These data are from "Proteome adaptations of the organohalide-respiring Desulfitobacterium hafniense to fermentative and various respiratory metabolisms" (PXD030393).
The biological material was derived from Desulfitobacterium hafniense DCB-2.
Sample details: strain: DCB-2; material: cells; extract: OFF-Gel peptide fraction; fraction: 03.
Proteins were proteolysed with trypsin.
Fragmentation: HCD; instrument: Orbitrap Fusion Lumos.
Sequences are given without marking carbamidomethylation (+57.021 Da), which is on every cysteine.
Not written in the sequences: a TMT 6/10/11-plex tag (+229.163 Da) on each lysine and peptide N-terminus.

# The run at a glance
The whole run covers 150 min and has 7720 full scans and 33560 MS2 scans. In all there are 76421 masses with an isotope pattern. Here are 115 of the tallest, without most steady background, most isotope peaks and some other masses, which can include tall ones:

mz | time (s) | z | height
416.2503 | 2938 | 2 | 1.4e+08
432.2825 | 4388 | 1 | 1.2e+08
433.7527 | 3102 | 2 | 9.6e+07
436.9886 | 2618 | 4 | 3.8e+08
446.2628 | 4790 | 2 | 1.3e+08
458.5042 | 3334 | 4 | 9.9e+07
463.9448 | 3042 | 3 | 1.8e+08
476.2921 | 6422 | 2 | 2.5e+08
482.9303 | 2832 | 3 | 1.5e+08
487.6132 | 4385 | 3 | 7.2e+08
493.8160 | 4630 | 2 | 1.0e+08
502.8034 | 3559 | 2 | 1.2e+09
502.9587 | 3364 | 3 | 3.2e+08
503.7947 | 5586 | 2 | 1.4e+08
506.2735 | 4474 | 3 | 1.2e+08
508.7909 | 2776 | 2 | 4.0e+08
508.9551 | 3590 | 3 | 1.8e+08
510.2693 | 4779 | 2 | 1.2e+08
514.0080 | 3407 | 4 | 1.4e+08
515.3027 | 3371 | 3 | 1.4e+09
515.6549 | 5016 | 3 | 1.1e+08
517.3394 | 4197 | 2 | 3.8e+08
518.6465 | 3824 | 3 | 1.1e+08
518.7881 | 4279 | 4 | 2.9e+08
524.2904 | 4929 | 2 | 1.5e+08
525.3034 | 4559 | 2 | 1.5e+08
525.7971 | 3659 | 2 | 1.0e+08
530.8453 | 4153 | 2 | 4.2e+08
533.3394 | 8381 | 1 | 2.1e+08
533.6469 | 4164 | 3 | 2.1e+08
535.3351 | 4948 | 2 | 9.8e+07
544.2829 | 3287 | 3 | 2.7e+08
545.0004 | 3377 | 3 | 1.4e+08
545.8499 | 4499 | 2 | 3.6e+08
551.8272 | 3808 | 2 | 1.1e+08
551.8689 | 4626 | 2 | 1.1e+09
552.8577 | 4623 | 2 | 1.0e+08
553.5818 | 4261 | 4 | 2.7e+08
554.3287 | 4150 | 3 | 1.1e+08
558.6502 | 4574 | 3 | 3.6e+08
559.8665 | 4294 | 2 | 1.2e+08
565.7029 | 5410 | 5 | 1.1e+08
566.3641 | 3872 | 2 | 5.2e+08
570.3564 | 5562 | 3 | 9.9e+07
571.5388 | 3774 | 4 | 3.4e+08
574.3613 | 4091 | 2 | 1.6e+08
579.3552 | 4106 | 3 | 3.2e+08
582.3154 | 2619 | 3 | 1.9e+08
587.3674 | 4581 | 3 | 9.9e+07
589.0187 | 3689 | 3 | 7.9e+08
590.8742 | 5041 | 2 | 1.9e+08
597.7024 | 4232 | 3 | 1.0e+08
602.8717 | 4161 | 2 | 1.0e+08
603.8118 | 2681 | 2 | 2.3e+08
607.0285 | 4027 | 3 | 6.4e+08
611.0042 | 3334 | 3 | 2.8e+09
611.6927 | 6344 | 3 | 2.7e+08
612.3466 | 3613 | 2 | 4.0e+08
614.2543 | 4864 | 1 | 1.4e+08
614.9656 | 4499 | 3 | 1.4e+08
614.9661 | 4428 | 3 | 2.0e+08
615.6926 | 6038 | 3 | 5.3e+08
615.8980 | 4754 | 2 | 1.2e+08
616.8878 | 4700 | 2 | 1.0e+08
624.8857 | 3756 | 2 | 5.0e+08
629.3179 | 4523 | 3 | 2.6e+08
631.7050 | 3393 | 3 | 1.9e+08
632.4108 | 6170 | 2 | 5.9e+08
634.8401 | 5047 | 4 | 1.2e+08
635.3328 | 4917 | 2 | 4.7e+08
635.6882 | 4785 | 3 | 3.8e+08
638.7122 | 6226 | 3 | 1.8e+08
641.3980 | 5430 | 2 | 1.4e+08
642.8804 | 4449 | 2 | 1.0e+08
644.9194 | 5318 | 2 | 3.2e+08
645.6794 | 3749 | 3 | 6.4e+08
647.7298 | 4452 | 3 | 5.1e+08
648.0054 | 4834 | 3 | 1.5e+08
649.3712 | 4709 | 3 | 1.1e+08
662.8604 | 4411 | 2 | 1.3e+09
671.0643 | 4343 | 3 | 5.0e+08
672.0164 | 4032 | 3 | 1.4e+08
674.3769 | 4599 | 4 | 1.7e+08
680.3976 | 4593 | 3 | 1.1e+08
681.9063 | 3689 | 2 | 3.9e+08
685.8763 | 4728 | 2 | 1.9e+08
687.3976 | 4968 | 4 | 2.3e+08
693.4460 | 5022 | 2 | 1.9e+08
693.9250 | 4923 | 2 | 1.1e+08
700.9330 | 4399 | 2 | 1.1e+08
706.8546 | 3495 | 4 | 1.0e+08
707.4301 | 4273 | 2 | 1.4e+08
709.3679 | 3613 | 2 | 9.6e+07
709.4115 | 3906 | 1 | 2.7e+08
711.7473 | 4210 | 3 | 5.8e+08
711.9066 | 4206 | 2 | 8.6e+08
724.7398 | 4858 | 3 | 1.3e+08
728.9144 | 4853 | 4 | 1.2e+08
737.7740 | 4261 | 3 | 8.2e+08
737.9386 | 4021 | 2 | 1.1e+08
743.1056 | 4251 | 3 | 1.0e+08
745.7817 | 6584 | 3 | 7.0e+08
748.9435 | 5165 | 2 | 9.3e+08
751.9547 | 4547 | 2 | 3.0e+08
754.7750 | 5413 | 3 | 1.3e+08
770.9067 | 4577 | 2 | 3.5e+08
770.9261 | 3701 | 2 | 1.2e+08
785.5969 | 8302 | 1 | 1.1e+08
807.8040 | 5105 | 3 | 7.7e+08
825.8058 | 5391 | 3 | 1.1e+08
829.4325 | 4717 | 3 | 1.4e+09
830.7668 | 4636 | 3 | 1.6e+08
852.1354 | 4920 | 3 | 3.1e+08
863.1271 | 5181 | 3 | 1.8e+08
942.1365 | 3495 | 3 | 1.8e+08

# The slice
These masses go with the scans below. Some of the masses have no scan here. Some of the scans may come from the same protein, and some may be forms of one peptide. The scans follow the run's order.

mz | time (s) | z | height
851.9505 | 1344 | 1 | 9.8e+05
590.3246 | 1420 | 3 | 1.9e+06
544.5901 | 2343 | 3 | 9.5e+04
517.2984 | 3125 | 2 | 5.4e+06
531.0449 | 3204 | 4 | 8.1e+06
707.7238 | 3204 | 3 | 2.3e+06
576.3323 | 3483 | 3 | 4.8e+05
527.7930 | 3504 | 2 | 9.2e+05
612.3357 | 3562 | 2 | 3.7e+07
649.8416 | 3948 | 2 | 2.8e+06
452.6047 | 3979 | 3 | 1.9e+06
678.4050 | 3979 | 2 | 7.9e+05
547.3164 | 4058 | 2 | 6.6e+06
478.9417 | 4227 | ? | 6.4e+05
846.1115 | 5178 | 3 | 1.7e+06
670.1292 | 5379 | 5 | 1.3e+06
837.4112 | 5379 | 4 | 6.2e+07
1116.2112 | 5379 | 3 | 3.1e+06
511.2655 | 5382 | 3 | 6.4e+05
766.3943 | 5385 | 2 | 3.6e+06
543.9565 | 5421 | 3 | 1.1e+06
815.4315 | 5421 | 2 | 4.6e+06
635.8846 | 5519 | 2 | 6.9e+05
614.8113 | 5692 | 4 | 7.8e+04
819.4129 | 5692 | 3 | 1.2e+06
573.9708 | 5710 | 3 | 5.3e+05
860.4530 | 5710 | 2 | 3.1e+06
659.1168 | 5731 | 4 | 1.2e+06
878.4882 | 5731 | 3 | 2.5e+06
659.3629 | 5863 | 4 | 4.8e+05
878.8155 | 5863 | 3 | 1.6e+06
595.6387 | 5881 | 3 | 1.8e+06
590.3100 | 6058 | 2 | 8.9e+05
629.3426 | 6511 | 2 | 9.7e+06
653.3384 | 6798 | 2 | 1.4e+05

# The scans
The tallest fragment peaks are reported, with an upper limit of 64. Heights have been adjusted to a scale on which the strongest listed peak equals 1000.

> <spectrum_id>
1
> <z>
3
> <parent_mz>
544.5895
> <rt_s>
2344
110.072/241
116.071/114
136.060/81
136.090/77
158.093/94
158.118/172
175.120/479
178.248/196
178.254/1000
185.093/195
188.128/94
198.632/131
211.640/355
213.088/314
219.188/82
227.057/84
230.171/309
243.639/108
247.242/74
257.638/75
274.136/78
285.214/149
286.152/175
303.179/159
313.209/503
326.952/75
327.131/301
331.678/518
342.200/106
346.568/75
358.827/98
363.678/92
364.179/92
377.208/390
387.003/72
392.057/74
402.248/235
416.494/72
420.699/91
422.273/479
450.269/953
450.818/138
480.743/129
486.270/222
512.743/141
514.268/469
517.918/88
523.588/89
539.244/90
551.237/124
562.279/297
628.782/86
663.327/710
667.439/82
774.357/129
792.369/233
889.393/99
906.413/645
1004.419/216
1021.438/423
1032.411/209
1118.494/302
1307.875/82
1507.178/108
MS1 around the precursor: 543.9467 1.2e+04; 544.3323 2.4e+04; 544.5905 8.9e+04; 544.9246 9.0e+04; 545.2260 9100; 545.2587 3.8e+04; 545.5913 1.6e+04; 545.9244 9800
Proposed peptide: M[Oxidation]HPDNETCVQR, very high
Protein: Uncharacterized protein (Dhaf_4669, B8FXR5)
Assignments:
Imm-H	110.07
y1-NH3	158.09
y1	175.12
int. PD-CO	185.09
int. PD	213.09
whole tag	230.17
b2^2+	257.64
y2-NH3	286.15
y2	303.18
int. PDN	327.13
b4^2+	363.68
b1	377.21
y3	402.25
b5^2+	420.70
b2-CH4SO	450.27
a2	486.27
b2	514.27
y9-NH3^2+	551.24
y4	562.28
y5	663.33
y6-H2O	774.36
y6	792.37
y7-NH3	889.39
y7	906.41
y8-NH3	1004.42
y8	1021.44
y9	1118.49

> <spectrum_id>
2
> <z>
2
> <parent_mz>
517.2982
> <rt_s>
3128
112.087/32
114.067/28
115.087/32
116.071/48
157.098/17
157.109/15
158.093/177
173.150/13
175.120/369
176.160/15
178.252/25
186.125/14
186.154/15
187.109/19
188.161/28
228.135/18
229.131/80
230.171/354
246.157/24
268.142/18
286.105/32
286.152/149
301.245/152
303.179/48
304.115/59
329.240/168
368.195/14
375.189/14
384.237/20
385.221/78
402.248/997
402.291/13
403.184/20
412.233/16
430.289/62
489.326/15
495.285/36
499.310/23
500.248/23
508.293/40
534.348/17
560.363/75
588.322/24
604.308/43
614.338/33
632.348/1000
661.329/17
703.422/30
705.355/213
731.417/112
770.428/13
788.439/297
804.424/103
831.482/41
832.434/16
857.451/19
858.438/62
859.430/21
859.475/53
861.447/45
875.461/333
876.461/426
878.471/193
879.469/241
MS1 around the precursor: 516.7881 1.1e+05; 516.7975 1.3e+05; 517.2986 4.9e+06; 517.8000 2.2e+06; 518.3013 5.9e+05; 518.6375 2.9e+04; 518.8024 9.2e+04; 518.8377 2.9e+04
Proposed peptide: VTSDVGAR, very high
Protein: Leucine--tRNA ligase (leuS, B8FUR3)
Assignments:
Imm-R-NH3	112.09
int. VG	157.10
y1-H2O	157.11
y1-NH3	158.09
y1	175.12
int. VGA	228.14
y2-NH3	229.13
whole tag	230.17
y2	246.16
int. TSD-H2O	286.11
y3-NH3	286.15
a1	301.25
y3	303.18
int. TSD	304.12
b1	329.24
y4-H2O	384.24
y4-NH3	385.22
y4	402.25
a2	402.29
int. TSDV	403.18
b2	430.29
a3	489.33
b3-H2O	499.31
y5-NH3	500.25
parent-H2O^2+	508.29
y6	604.31
b4-H2O	614.34
b4	632.35
a5	703.42
y7	705.36
b5	731.42
b6-H2O	770.43
b6	788.44
a7	831.48
b7	859.48

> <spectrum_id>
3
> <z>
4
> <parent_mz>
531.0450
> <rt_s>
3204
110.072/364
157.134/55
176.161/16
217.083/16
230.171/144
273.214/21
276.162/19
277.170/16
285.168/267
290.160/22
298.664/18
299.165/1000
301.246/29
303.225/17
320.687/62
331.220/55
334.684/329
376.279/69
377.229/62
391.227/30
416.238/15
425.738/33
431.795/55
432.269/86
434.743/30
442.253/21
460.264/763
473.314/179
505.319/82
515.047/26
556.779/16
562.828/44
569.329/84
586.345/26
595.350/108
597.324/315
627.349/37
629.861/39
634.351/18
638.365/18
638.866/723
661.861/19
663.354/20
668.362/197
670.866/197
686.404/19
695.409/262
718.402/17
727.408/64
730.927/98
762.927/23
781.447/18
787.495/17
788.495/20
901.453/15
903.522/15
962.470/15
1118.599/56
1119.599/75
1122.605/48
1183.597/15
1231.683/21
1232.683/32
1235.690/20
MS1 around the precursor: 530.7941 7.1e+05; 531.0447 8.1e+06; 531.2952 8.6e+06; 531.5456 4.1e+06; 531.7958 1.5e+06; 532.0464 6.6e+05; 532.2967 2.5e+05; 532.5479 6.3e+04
Proposed peptide: TEHAISEDM[Oxidation]KEK, very high
Protein: CTP synthase (pyrG, Q24MK9)
Assignments:
Imm-H	110.07
int. SE	217.08
whole tag	230.17
b3-H2O^2+	290.16
b3^2+	299.17
a1	303.23
b1	331.22
b4^2+	334.68
y1	376.28
b5^2+	391.23
b6-H2O^2+	425.74
y3^2+	431.80
a2	432.27
b6^2+	434.74
b2-H2O	442.25
b2	460.26
y2	505.32
parent-CH4SO^4+	515.05
b8^2+	556.78
y5^2+	562.83
a3	569.33
y6-CH4SO^2+	595.35
b3	597.32
y6^2+	627.35
int. M[Oxidation]KE	634.35
y7-CH4SO^2+	638.87
y7-H2O^2+	661.86
b4	668.36
y7^2+	670.87
y8-CH4SO^2+	695.41
y8-H2O^2+	718.40
y8^2+	727.41
y9-CH4SO^2+	730.93
y9^2+	762.93
b5	781.45
y6-H2O	1235.69

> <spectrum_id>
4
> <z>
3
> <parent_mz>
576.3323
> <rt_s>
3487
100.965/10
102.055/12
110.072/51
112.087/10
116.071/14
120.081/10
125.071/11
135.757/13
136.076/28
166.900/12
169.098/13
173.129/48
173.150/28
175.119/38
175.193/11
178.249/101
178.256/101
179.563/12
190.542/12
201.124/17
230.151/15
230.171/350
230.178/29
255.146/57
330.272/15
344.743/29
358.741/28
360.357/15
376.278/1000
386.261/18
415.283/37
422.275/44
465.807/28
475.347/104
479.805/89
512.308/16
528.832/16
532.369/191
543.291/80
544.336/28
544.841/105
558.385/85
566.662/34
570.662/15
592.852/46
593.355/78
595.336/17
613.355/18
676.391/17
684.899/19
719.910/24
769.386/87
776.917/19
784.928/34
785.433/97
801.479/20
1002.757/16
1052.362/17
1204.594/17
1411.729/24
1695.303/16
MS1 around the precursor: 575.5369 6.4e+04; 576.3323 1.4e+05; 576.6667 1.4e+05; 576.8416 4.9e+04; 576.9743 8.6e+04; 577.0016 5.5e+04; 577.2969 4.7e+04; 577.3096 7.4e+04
Proposed peptide: EKIEPEPSSPR, moderate
Protein: Stage 0 sporulation protein A homolog (Dhaf_3869, B8FS97), if the peptide is right
Assignments:
Imm-E	102.06
Imm-R-NH3	112.09
y1	175.12
whole tag	230.17
y2-NH3	255.15
b2^2+	358.74
b3^2+	415.28
b4^2+	479.81
y5	543.29
parent-NH3^3+	570.66
b6^2+	592.85
b8^2+	684.90
y7	769.39

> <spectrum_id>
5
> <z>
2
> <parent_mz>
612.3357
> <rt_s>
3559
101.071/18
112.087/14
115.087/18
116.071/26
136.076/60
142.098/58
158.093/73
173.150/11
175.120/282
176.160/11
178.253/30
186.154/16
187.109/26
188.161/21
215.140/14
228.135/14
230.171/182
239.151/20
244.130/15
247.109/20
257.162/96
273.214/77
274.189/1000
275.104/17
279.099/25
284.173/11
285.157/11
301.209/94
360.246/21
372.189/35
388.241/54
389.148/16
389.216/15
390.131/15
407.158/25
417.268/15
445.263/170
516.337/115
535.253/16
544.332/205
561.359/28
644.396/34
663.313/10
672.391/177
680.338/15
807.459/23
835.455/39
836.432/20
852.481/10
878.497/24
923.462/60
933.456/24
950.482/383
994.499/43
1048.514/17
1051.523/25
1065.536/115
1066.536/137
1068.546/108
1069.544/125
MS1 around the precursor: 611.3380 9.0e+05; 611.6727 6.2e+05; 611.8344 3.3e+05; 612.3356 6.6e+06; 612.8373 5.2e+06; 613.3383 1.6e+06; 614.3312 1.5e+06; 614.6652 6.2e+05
Proposed peptide: ASGVQYDVR, very high
Protein: NADH-quinone oxidoreductase subunit D (nuoD, Q24UB8)
Assignments:
Imm-Q	101.07
Imm-R-NH3	112.09
Imm-Y	136.08
y1-NH3	158.09
y1	175.12
int. VQ	228.14
whole tag	230.17
int. SGV	244.13
y2-NH3	257.16
a1	273.21
y2	274.19
int. YD	279.10
int. GVQ	285.16
b1	301.21
a2	360.25
y3-NH3	372.19
b2	388.24
y3	389.22
int. QYD	407.16
a3	417.27
b3	445.26
a4	516.34
y4-NH3	535.25
b4	544.33
a5	644.40
y5-NH3	663.31
b5	672.39
y5	680.34
a6	807.46
b6	835.46
y7	836.43
y8	923.46
b7-NH3	933.46
b7	950.48

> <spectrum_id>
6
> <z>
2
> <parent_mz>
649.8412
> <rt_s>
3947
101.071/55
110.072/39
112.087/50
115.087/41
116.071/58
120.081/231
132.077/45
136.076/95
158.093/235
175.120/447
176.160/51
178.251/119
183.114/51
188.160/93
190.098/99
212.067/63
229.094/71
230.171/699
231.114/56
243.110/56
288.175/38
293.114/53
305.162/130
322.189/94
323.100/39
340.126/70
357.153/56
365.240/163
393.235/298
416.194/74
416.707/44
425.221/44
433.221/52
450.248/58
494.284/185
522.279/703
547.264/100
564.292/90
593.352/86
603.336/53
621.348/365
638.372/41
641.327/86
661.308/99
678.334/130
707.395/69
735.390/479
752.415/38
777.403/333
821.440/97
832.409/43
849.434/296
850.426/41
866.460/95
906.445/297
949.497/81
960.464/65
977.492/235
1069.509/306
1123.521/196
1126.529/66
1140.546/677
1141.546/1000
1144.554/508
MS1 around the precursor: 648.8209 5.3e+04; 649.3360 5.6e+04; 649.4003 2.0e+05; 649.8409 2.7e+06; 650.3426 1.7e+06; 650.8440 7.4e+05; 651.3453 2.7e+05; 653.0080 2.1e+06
Proposed peptide: YEVNNQFR, very high
Protein: CTP synthase (pyrG, Q24MK9)
Assignments:
Imm-Q	101.07
Imm-R-NH3	112.09
Imm-F	120.08
Imm-Y	136.08
y1-NH3	158.09
y1	175.12
int. NN	229.09
whole tag	230.17
int. NQ	243.11
y2-NH3	305.16
y2	322.19
int. NNQ	357.15
a1	365.24
b1	393.24
y3-NH3	433.22
y3	450.25
a2	494.28
b2	522.28
y4-NH3	547.26
y4	564.29
a3	593.35
b3-H2O	603.34
b3	621.35
parent-NH3^2+	641.33
y5-NH3	661.31
y5	678.33
a4	707.40
b4	735.39
y6	777.40
a5	821.44
b5-NH3	832.41
b5	849.43
y7	906.45
a6	949.50
b6-NH3	960.46
b6	977.49

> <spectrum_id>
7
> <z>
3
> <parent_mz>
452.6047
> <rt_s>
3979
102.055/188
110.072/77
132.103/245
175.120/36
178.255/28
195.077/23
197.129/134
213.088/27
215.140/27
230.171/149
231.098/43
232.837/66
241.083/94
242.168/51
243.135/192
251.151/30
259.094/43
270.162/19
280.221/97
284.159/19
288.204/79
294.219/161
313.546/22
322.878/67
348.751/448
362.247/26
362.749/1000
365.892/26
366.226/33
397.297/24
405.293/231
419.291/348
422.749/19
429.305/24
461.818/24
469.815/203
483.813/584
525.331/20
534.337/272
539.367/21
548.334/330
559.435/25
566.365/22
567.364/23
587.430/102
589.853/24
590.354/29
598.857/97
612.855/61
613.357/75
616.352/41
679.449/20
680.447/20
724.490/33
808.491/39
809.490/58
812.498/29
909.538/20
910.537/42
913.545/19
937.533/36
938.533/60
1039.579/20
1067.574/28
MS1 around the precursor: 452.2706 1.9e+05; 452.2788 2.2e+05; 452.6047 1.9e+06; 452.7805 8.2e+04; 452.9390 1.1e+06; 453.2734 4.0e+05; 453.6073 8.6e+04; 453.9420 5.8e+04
Proposed peptide: KHLEEEL, high
Protein: Plasmid stabilization system (Dhaf_3446, B8FPN2)
Assignments:
Imm-E	102.06
Imm-H	110.07
y1	132.10
whole tag	230.17
int. EE-CO	231.10
int. EE-H2O	241.08
y2-H2O	243.14
int. HL	251.15
int. EE	259.09
b1^2+	294.22
b2^2+	362.75
b3^2+	419.29
b4^2+	483.81
b5^2+	548.33
a1	559.44
b1	587.43
b6^2+	612.86
b6^2+ M+1	613.36
b2	724.49

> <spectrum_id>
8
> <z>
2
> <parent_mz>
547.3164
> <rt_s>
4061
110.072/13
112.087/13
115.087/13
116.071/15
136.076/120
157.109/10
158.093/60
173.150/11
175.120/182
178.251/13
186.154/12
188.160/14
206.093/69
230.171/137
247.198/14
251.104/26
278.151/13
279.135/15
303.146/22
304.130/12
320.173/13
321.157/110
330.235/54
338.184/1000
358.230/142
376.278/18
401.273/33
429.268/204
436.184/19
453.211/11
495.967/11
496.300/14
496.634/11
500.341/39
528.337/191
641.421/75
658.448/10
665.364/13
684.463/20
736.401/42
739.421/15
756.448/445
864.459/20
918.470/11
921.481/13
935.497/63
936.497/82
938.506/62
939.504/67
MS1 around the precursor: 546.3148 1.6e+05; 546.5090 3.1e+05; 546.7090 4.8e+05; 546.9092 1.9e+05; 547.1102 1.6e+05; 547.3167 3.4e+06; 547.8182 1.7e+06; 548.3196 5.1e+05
Proposed peptide: QAVLDYR, very high
Protein: Precorrin-3B C17-methyltransferase (Dhaf_1300, B8G238)
Assignments:
Imm-R-NH3	112.09
Imm-Y	136.08
y1-H2O	157.11
y1-NH3	158.09
y1	175.12
whole tag	230.17
y2-H2O	320.17
y2-NH3	321.16
a1	330.24
y2	338.18
b1	358.23
a2	401.27
b2	429.27
y3-NH3	436.18
y3	453.21
a3	500.34
b3	528.34
b4	641.42
y5	665.36
y6	736.40
b5-NH3	739.42
b5	756.45

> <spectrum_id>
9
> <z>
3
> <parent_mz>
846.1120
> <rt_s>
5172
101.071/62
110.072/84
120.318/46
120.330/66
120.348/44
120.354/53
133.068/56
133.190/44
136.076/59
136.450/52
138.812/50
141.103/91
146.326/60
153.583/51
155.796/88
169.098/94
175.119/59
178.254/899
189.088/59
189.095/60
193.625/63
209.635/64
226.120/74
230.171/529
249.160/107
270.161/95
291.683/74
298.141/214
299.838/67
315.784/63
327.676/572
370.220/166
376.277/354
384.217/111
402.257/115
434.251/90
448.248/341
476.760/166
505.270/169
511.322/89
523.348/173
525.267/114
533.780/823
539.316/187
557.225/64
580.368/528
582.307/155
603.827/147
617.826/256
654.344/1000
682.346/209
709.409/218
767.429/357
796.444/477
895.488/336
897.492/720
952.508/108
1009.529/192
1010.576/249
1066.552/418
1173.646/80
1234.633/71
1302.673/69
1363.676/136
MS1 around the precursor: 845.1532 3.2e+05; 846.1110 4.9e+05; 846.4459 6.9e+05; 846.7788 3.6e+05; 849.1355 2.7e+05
Proposed peptide: ATHDIQGGGPAEYITSEGFK, very high
Protein: GTP 3',8-cyclase (moaA, B8FNT1)
Assignments:
Imm-Q	101.07
Imm-H	110.07
Imm-Y	136.08
int. PA-CO	141.10
int. PA	169.10
int. TS	189.09
int. GPA	226.12
whole tag	230.17
b3^2+	270.16
int. PAE	298.14
b4^2+	327.68
y1	376.28
b5^2+	384.22
b2	402.26
b6^2+	448.25
b7^2+	476.76
b8^2+	505.27
a3	511.32
y2	523.35
b9-NH3^2+	525.27
b9^2+	533.78
b3	539.32
y3	580.37
b10^2+	582.31
b11^2+	617.83
b4	654.34
b12^2+	682.35
y4	709.41
b5	767.43
y5	796.44
b6	895.49
y6	897.49
b7	952.51
b8	1009.53
y7	1010.58
b9	1066.55
y8	1173.65
b11	1234.63
y9	1302.67
b12	1363.68

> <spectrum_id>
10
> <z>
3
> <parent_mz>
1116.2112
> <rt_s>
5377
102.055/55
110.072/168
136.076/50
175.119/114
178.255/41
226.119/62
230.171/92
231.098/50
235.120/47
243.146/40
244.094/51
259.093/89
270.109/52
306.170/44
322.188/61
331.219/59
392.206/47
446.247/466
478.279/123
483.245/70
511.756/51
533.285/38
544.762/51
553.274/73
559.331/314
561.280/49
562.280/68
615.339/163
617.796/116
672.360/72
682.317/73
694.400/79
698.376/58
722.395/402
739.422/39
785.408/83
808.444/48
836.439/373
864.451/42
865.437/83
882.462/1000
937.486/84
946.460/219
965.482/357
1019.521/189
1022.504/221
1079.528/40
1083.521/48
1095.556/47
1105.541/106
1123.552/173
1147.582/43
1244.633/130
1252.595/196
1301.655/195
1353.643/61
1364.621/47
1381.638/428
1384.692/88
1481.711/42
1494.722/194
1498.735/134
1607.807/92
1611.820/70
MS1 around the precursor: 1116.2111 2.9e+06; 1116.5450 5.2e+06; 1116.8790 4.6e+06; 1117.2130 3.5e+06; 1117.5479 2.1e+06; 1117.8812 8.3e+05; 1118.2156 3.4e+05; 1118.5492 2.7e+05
Proposed peptide: TDLYNEGTEELLLNM[Oxidation]GPQHPSM[Oxidation]HGVFR, very high
Protein: a variant or close relative of NADH-quinone oxidoreductase subunit D (nuoD, Q24UB8)
Assignments:
Imm-E	102.06
Imm-H	110.07
Imm-Y	136.08
y1	175.12
int. PQ	226.12
whole tag	230.17
int. TE	231.10
int. HP	235.12
int. NE	244.09
int. EE	259.09
y2	322.19
b1	331.22
b2	446.25
y4	478.28
b3	559.33
y5	615.34
a4	694.40
y6-CH4SO	698.38
b4	722.40
y7-CH4SO	785.41
a5	808.44
b5	836.44
y8-CH4SO	882.46
a6	937.49
y8	946.46
b6	965.48
y9-CH4SO	1019.52
b7	1022.50
y9	1083.52
a8	1095.56
b8-H2O	1105.54
b8	1123.55
y10-CH4SO	1147.58
y11-CH4SO	1244.63
b9	1252.60
y12-CH4SO	1301.66
a10	1353.64
b10-NH3	1364.62
b10	1381.64
b11	1494.72
b12	1607.81

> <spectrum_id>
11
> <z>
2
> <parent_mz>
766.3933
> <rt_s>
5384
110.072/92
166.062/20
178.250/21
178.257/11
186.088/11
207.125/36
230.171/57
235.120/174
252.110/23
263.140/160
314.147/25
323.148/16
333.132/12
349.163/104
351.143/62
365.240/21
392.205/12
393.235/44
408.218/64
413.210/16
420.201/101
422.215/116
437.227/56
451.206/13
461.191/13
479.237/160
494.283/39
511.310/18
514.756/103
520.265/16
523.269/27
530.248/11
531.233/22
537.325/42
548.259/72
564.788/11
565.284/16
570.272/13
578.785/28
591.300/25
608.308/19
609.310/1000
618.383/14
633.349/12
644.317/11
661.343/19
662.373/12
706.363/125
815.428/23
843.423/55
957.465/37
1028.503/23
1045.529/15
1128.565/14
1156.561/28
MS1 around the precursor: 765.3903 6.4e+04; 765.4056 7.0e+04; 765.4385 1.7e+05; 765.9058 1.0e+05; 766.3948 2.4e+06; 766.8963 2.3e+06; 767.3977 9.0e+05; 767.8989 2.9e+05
Proposed peptide: YTDPHNAQLPF, very high
Protein: Leucine--tRNA ligase (leuS, B8FUR3)
Assignments:
Imm-H	110.07
int. NA	186.09
int. PH-CO	207.13
whole tag	230.17
int. PH	235.12
int. HN	252.11
y2	263.14
int. NAQ	314.15
int. HNA	323.15
int. PHN	349.16
a1	365.24
b1	393.24
b5-H2O^2+	413.21
int. PHNA	420.20
b5^2+	422.22
int. HNAQ	451.21
b6^2+	479.24
b2	494.28
b7^2+	514.76
int. PHNAQ	548.26
b8^2+	578.79
b3-H2O	591.30
b3	609.31
int. PHNAQL	661.34
b4	706.36
a5	815.43
b5	843.42
b6	957.47
b7	1028.50
a8	1128.57
b8	1156.56

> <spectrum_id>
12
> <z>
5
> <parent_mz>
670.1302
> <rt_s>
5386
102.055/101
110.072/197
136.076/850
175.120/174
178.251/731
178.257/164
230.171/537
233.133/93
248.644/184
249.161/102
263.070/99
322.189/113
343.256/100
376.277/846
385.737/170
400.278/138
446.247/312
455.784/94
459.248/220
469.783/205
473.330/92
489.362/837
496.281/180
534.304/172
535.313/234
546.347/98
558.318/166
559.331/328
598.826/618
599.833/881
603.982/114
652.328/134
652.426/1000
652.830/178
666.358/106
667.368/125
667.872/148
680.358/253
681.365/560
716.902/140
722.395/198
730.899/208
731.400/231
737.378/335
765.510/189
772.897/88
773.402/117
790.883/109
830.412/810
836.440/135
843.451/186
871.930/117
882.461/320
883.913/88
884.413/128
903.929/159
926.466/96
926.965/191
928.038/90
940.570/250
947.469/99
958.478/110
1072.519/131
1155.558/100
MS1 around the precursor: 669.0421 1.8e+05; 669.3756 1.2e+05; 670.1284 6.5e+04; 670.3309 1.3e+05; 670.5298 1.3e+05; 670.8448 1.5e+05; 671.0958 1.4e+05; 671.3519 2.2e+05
The same neutral mass as scan 10, in a different charge state and at about the same time. Shared peaks include scan 10's b2, b3, b4, b5, y1 and y2.
Proposed peptide: TDLYNEGTEELLLNM[Oxidation]GPQHPSM[Oxidation]HGVFR, high
Protein: a variant or close relative of NADH-quinone oxidoreductase subunit D (nuoD, Q24UB8)
Assignments:
Imm-E	102.06
Imm-H	110.07
Imm-Y	136.08
y1	175.12
whole tag	230.17
y2	322.19
b2	446.25
b3	559.33
b4	722.40
b5	836.44
y8-CH4SO	882.46
b6-H2O	947.47

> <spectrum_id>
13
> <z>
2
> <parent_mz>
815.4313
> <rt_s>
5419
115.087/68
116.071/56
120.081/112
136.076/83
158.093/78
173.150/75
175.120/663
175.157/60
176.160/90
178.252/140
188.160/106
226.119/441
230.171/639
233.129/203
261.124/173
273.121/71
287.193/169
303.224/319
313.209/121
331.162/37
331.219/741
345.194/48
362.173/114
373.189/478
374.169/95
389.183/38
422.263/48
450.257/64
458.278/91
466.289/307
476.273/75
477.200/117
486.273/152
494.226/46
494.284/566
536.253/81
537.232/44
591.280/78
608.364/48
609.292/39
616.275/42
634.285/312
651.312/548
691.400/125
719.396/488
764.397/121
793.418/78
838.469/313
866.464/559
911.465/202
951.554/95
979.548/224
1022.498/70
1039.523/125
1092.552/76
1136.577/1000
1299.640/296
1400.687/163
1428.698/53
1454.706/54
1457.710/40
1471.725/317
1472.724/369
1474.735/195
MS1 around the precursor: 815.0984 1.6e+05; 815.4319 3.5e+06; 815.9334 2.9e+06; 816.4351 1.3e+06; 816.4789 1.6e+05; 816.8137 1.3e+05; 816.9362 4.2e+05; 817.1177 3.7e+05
Proposed peptide: TYPQFIPYTDR, very high
Protein: NADH-quinone oxidoreductase subunit D (nuoD, Q24UB8)
Assignments:
Imm-F	120.08
Imm-Y	136.08
y1-NH3	158.09
y1	175.12
int. PQ	226.12
whole tag	230.17
int. YP-CO	233.13
int. YP	261.12
y2-NH3	273.12
a1	303.22
b1	331.22
int. PYT	362.17
y3-H2O	373.19
y3-NH3	374.17
int. YPQ	389.18
a2	466.29
b2-H2O	476.27
int. PYTD	477.20
int. PQFI	486.27
b2	494.28
y4-H2O	536.25
y4-NH3	537.23
y5-NH3	634.29
y5	651.31
a4	691.40
b4	719.40
y6	764.40
a5	838.47
b5	866.46
y7	911.47
a6	951.55
b6	979.55
y8-NH3	1022.50
y8	1039.52
y9	1136.58
y10	1299.64

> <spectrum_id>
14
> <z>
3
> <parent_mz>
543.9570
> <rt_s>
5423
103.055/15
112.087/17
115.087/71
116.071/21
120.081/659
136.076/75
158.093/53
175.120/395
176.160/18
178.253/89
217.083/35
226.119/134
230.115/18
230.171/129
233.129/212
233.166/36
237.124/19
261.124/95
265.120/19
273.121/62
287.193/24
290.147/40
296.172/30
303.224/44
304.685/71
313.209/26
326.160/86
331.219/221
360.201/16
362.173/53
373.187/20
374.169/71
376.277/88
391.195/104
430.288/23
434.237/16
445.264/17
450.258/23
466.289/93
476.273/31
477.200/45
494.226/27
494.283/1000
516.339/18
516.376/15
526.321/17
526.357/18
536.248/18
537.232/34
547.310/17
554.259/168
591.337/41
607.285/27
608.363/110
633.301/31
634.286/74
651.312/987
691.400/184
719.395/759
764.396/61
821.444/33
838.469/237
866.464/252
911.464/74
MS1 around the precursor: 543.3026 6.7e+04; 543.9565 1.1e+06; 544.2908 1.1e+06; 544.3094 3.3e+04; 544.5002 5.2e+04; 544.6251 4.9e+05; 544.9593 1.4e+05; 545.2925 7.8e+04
The same neutral mass as scan 13, in a different charge state and at about the same time. The peaks in common include that scan's b1, b2, b4, b5, y1, y5, y6 and y7.
Proposed peptide: TYPQFIPYTDR, very high
Protein: NADH-quinone oxidoreductase subunit D (nuoD, Q24UB8)
Assignments:
Imm-R-NH3	112.09
Imm-F	120.08
Imm-Y	136.08
y1-NH3	158.09
y1	175.12
int. TD	217.08
int. PQ	226.12
whole tag	230.17
int. YP-CO	233.13
int. YT-CO	237.12
int. YP	261.12
int. YT	265.12
y2-NH3	273.12
y2	290.15
a1	303.22
y5^2+	326.16
b1	331.22
int. PYT	362.17
y3-H2O	373.19
y3-NH3	374.17
y3	391.20
a2	466.29
b2-H2O	476.27
int. PYTD	477.20
b2	494.28
y4-H2O	536.25
y4-NH3	537.23
y4	554.26
b3	591.34
y5-H2O	633.30
y5-NH3	634.29
y5	651.31
a4	691.40
b4	719.40
y6	764.40
a5	838.47
b5	866.46
y7	911.46

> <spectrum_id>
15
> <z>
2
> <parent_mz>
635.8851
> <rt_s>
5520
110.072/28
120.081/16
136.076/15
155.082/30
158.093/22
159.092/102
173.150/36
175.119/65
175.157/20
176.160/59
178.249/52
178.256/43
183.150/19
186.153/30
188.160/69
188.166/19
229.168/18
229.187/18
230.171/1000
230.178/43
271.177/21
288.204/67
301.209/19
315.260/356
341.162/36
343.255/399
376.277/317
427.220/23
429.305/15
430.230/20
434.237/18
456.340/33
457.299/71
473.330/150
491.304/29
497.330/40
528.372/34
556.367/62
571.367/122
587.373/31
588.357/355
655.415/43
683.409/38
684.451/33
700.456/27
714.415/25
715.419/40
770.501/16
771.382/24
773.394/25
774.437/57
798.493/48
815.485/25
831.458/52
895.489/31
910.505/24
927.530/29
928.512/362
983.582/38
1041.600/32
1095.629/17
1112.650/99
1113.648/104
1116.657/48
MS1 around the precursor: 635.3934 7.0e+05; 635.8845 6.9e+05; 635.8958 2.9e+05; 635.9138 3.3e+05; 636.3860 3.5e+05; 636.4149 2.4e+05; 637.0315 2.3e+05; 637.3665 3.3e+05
Proposed peptide: LPGWPDK, very high
Protein: Leucine--tRNA ligase (leuS, B8FUR3)
Assignments:
int. PG	155.08
Imm-W	159.09
whole tag	230.17
a1	315.26
int. PGW	341.16
b1	343.26
y1	376.28
y2	491.30
b3	497.33
y3	588.36
a4	655.42
b4	683.41
y4	774.44
y5	831.46
b6	895.49
y6-H2O	910.51
y6	928.51

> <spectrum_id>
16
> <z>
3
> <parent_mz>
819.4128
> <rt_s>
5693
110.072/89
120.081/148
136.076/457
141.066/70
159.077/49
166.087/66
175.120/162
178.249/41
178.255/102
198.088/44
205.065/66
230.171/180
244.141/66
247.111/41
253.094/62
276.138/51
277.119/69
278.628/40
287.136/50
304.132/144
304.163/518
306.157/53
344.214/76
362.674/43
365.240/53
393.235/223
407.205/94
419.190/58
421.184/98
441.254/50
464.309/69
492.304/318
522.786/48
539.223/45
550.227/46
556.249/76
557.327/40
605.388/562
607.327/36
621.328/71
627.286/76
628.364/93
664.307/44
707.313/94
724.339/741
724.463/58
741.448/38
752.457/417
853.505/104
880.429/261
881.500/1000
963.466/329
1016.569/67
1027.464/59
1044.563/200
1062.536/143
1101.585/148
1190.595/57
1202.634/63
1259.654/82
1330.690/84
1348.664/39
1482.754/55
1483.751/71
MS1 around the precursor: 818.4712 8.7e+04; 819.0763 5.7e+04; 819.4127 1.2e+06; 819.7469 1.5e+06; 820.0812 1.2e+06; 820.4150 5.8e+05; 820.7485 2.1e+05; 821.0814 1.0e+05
Proposed peptide: YVLFEYGTGAVM[Oxidation]GVPAHDER, very high
Protein: Leucine--tRNA ligase (leuS, B8FUR3)
Assignments:
Imm-H	110.07
Imm-F	120.08
Imm-Y	136.08
int. GT-H2O	141.07
int. GT	159.08
y1	175.12
int. M[Oxidation]G	205.07
whole tag	230.17
int. VM[Oxidation]	247.11
int. HD	253.09
int. FE	277.12
y4^2+	278.63
y2-NH3	287.14
int. VM[Oxidation]G	304.13
y2	304.16
int. PAH	306.16
y6^2+	362.67
a1	365.24
b1	393.24
y3	419.19
int. PAHD	421.18
a2	464.31
b2	492.30
y4-NH3	539.22
int. PAHDE	550.23
y4	556.25
b3	605.39
y5	627.29
y6-NH3	707.31
y6	724.34
a4	724.46
b4	752.46
a5	853.51
y8	880.43
b5	881.50
y9-CH4SO	963.47
a6	1016.57
y9	1027.46
b6	1044.56
y10-CH4SO	1062.54
b7	1101.59
y12-CH4SO	1190.60
b8	1202.63
b9	1259.65
b10	1330.69
y14-CH4SO	1348.66

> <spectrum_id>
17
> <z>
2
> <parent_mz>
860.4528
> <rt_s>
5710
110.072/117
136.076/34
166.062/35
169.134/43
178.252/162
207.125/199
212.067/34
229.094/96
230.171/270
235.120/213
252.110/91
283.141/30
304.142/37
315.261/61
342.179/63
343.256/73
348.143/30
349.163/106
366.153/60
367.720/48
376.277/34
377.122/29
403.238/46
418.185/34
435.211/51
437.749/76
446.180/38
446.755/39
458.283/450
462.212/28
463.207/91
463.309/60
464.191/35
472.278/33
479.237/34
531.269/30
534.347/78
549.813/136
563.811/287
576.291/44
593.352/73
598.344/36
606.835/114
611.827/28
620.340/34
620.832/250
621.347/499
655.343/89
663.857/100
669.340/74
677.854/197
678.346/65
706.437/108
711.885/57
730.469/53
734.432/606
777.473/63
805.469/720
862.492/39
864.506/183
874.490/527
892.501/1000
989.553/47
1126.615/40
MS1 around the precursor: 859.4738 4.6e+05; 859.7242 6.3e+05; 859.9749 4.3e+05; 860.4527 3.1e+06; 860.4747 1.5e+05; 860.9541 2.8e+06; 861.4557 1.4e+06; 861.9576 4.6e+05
Proposed peptide: LDYLASPHNNLAY, very high
Protein: NADH-quinone oxidoreductase subunit D (nuoD, Q24UB8)
Assignments:
Imm-H	110.07
Imm-Y	136.08
int. PH-CO	207.13
int. NN	229.09
whole tag	230.17
int. PH	235.12
int. HN	252.11
a1	315.26
int. NNL	342.18
b1	343.26
int. PHN	349.16
int. HNN	366.15
b2	458.28
int. PHNN	463.21
int. HNNL	479.24
b8^2+	563.81
int. PHNNL	576.29
a3	593.35
b9-H2O^2+	611.83
b9^2+	620.83
b3	621.35
b10-NH3^2+	669.34
b10^2+	677.85
a4	706.44
b4	734.43
a5	777.47
b5	805.47
a6	864.51
b6-H2O	874.49
b6	892.50
b7	989.55
b8	1126.62

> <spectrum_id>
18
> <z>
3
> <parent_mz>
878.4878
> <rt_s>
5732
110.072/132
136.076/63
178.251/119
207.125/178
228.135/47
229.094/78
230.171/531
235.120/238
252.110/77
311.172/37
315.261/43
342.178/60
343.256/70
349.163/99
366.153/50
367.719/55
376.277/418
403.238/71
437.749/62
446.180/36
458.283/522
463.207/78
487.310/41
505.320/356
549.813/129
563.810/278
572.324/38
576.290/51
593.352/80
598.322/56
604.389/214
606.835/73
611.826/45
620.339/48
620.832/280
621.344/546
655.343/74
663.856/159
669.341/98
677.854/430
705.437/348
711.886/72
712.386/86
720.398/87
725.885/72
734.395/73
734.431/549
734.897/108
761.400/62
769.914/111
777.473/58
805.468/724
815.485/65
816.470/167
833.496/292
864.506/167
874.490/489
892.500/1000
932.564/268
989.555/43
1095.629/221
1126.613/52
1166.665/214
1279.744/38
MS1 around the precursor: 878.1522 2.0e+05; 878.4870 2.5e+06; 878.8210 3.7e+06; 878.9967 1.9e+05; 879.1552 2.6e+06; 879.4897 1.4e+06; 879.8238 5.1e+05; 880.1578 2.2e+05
Against scan 17, this peptide measures about 913.55 Da heavier. The peaks in common include that scan's b4, b5, b6, b7, b8, b8^2+, b9^2+ and b10^2+.
Proposed peptide: LDYLASPHNNLAYVQTVEK, very high
Protein: NADH-quinone oxidoreductase subunit D (nuoD, Q24UB8)
Assignments:
Imm-H	110.07
Imm-Y	136.08
int. PH-CO	207.13
int. NL	228.14
int. NN	229.09
whole tag	230.17
int. PH	235.12
int. HN	252.11
a1	315.26
int. NNL	342.18
b1	343.26
int. PHN	349.16
int. HNN	366.15
y1	376.28
b2	458.28
int. PHNN	463.21
y2-H2O	487.31
y2	505.32
b8^2+	563.81
int. PHNNL	576.29
a3	593.35
y3	604.39
b9-H2O^2+	611.83
b9^2+	620.83
b3	621.34
b10-NH3^2+	669.34
b10^2+	677.85
y4	705.44
b11-NH3^2+	725.89
b11^2+	734.40
b4	734.43
b11^2+ M+1	734.90
b12-NH3^2+	761.40
b12^2+	769.91
a5	777.47
b5	805.47
y5-H2O	815.49
y5-NH3	816.47
y5	833.50
a6	864.51
b6-H2O	874.49
b6	892.50
y6	932.56
b7	989.56
y7	1095.63
b8	1126.61
y8	1166.67
y9	1279.74

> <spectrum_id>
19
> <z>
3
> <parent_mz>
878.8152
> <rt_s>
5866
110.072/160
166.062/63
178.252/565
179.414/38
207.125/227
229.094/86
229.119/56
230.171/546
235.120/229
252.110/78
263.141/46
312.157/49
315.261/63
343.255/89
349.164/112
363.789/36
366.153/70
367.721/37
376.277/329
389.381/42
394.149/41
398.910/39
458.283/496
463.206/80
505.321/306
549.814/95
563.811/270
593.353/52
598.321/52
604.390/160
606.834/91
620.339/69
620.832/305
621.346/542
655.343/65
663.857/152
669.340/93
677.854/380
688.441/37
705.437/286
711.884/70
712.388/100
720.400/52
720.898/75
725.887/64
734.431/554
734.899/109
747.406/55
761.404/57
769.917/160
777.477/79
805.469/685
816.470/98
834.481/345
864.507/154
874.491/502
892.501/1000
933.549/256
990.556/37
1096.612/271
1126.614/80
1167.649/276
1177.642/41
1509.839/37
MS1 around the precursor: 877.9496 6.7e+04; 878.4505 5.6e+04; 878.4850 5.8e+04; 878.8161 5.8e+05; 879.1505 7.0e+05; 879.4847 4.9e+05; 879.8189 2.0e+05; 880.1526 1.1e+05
Compared with scan 18, the neutral mass is about 0.98 Da heavier. Shared peaks include that scan's b8^2+, b9^2+, b10^2+, b12^2+, y1, y2, y3 and y4. Moved by the same mass: that scan's y5 to 834.48, y6 to 933.55, y7 to 1096.61, y8 to 1167.65.
Proposed peptide: LDYLASPHNNLAYVQ[Deamidated]TVEK, very high
Protein: NADH-quinone oxidoreductase subunit D (nuoD, Q24UB8)
Assignments:
Imm-H	110.07
int. PH-CO	207.13
int. NN	229.09
int. VQ[Deamidated]	229.12
whole tag	230.17
int. PH	235.12
int. HN	252.11
int. YV	263.14
a1	315.26
b1	343.26
int. PHN	349.16
int. HNN	366.15
y1	376.28
b2	458.28
int. PHNN	463.21
y2	505.32
b8^2+	563.81
a3	593.35
y3	604.39
b9^2+	620.83
b3	621.35
b10-NH3^2+	669.34
b10^2+	677.85
y4	705.44
b11-NH3^2+	725.89
b4	734.43
b12-NH3^2+	761.40
b12^2+	769.92
a5	777.48
b5	805.47
y5-H2O	816.47
y5	834.48
a6	864.51
b6-H2O	874.49
b6	892.50
y6	933.55
y7	1096.61
b8	1126.61
y8	1167.65

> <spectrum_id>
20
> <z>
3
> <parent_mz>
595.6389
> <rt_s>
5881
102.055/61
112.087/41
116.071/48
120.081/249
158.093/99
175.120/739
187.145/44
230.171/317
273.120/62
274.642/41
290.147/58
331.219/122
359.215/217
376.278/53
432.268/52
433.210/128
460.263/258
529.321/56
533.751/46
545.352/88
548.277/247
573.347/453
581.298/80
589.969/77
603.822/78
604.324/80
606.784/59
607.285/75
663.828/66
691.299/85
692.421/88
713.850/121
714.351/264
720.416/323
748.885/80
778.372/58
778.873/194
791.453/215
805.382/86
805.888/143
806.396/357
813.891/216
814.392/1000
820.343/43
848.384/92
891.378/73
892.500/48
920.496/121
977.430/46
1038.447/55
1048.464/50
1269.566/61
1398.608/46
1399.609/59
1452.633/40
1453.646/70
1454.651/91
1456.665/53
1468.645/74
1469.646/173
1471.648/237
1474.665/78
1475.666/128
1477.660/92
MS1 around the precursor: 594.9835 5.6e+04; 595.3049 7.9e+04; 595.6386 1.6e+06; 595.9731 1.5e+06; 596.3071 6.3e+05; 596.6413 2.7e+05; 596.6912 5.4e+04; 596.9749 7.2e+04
Proposed peptide: AEMLMEMFGLLDR, very low
Protein: ABC transporter related (Dhaf_2557, B8FV75), if the peptide is right
Assignments:
Imm-E	102.06
Imm-R-NH3	112.09
Imm-F	120.08
y1-NH3	158.09
y1	175.12
whole tag	230.17
y2-NH3	273.12
y2	290.15
parent-NH3^3+	589.97
y6	720.42
b9	1269.57

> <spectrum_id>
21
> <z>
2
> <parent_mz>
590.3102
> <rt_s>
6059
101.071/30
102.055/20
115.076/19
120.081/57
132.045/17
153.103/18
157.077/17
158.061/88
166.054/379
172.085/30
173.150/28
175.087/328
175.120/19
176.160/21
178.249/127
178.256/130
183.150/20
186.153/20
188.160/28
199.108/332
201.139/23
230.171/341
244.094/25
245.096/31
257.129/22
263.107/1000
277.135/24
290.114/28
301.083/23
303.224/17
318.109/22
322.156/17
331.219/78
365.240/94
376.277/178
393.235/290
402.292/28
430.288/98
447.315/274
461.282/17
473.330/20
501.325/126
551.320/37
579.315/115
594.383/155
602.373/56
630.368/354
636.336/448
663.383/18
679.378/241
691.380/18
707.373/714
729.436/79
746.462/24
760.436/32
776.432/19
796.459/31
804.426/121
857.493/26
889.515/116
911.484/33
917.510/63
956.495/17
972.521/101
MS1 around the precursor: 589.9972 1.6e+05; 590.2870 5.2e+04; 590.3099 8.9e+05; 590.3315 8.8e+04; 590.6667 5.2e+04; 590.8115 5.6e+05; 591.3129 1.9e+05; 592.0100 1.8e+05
Proposed peptide: YWGAPIPM[Oxidation], very high
Protein: Leucine--tRNA ligase (leuS, B8FUR3)
Assignments:
y1-CH4SO	102.06
y1	166.05
y2-CH4SO	199.11
whole tag	230.17
y2-H2O	245.10
y2	263.11
a1	365.24
b1	393.24
a2	551.32
b2	579.32
b3	636.34
a4	679.38
b4	707.37
a5	776.43
b5	804.43
a6	889.52
b6	917.51

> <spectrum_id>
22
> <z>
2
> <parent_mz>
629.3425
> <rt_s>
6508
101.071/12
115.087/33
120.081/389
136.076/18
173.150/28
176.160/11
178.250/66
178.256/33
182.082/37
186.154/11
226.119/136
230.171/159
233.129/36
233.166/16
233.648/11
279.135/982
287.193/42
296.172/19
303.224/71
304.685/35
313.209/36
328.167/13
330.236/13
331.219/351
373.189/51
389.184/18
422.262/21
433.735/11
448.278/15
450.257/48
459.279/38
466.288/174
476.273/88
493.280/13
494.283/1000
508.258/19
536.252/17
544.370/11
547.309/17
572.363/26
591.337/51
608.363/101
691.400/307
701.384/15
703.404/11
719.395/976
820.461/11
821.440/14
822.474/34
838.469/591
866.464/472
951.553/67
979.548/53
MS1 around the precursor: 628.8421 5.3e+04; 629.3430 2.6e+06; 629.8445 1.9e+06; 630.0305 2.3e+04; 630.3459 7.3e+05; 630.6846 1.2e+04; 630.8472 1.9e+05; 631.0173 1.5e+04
Relative to scan 13, this peptide measures about 372.18 Da lighter. Shared peaks include that scan's b1, b2, b4, b5 and b6. Moved by the same mass: that scan's y5 to 279.14 (y2 here).
Proposed peptide: TYPQFIPY, very high
Protein: NADH-quinone oxidoreductase subunit D (nuoD, Q24UB8)
Assignments:
Imm-Q	101.07
Imm-F	120.08
Imm-Y	136.08
y1	182.08
int. PQ	226.12
whole tag	230.17
y2	279.14
a1	303.22
b1	331.22
int. PQF	373.19
int. YPQ	389.18
a2	466.29
b2-H2O	476.27
b2	494.28
int. YPQF	536.25
b3	591.34
a4	691.40
b4-H2O	701.38
b4	719.40
a5	838.47
b5	866.46
a6	951.55
b6	979.55

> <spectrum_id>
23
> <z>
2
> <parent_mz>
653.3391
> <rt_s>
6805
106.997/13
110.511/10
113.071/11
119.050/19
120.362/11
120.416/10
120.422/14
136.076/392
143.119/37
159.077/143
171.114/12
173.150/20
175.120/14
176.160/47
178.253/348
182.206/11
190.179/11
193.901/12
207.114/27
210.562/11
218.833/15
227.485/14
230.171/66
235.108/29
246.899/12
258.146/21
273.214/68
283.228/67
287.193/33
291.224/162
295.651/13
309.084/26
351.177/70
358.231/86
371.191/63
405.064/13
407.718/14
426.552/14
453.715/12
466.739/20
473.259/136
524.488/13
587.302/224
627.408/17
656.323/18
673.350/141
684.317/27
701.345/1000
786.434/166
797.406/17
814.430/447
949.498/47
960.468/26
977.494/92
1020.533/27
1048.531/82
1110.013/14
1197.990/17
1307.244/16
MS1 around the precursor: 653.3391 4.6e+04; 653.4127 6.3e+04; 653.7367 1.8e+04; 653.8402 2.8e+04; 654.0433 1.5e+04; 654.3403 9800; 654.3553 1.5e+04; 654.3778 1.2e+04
Proposed peptide: no confident match

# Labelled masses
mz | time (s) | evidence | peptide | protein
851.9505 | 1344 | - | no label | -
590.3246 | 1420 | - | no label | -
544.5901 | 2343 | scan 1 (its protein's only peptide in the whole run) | M[Oxidation]HPDNETCVQR | Uncharacterized protein (B8FXR5) (rests on one peptide)
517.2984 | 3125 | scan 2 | VTSDVGAR | leuS
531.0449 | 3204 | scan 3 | TEHAISEDM[Oxidation]KEK | pyrG
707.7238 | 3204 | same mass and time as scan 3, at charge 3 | TEHAISEDM[Oxidation]KEK | pyrG
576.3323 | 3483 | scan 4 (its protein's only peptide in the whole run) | EKIEPEPSSPR (uncertain) | Stage 0 sporulation protein A homolog (B8FS97), if the peptide is right (rests on one peptide)
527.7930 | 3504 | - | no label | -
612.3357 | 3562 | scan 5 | ASGVQYDVR | nuoD
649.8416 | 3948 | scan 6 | YEVNNQFR | pyrG
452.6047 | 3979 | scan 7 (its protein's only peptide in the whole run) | KHLEEEL | Plasmid stabilization system (B8FPN2) (rests on one peptide)
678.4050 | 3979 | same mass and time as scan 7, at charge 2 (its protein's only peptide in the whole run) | KHLEEEL | Plasmid stabilization system (B8FPN2) (rests on one peptide)
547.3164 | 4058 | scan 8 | QAVLDYR | Precorrin-3B C17-methyltransferase (B8G238)
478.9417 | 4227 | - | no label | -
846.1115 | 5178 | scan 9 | ATHDIQGGGPAEYITSEGFK | moaA
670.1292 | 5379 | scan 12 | TDLYNEGTEELLLNM[Oxidation]GPQHPSM[Oxidation]HGVFR | a variant or close relative of nuoD
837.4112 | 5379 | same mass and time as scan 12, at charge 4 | TDLYNEGTEELLLNM[Oxidation]GPQHPSM[Oxidation]HGVFR | a variant or close relative of nuoD
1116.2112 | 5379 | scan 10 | TDLYNEGTEELLLNM[Oxidation]GPQHPSM[Oxidation]HGVFR | a variant or close relative of nuoD
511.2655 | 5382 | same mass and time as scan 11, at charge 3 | YTDPHNAQLPF | leuS
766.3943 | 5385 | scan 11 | YTDPHNAQLPF | leuS
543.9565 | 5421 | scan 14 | TYPQFIPYTDR | nuoD
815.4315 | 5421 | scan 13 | TYPQFIPYTDR | nuoD
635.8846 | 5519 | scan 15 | LPGWPDK | leuS
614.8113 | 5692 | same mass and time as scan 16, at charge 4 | YVLFEYGTGAVM[Oxidation]GVPAHDER | leuS
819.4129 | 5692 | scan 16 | YVLFEYGTGAVM[Oxidation]GVPAHDER | leuS
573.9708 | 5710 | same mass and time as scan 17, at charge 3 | LDYLASPHNNLAY | nuoD
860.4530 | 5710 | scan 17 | LDYLASPHNNLAY | nuoD
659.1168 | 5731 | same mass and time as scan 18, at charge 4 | LDYLASPHNNLAYVQTVEK | nuoD
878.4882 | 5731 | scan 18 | LDYLASPHNNLAYVQTVEK | nuoD
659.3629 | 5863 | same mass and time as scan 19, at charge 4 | LDYLASPHNNLAYVQ[Deamidated]TVEK | nuoD
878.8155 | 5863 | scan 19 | LDYLASPHNNLAYVQ[Deamidated]TVEK | nuoD
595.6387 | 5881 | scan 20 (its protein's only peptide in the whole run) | AEMLMEMFGLLDR (only a guess) | ABC transporter related (B8FV75), if the peptide is right (rests on one peptide)
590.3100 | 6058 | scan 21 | YWGAPIPM[Oxidation] | leuS
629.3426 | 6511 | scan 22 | TYPQFIPY | nuoD
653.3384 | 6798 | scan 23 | no label | -

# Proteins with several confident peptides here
- Scans 2, 11, 15, 16 and 21: 5 peptides of Leucine--tRNA ligase (leuS, B8FUR3). These scans cover residues 209-215, 328-347, 433-440, 511-521 and 679-686 of its 827 residues.
- Scans 3 and 6: 2 peptides of CTP synthase (pyrG, Q24MK9). These scans cover residues 213-224 and 463-470 of its 532 residues.
- Scans 5, 10, 12, 13, 14, 17, 18, 19 and 22: 6 peptides of NADH-quinone oxidoreductase subunit D (nuoD, Q24UB8) or of its close relatives.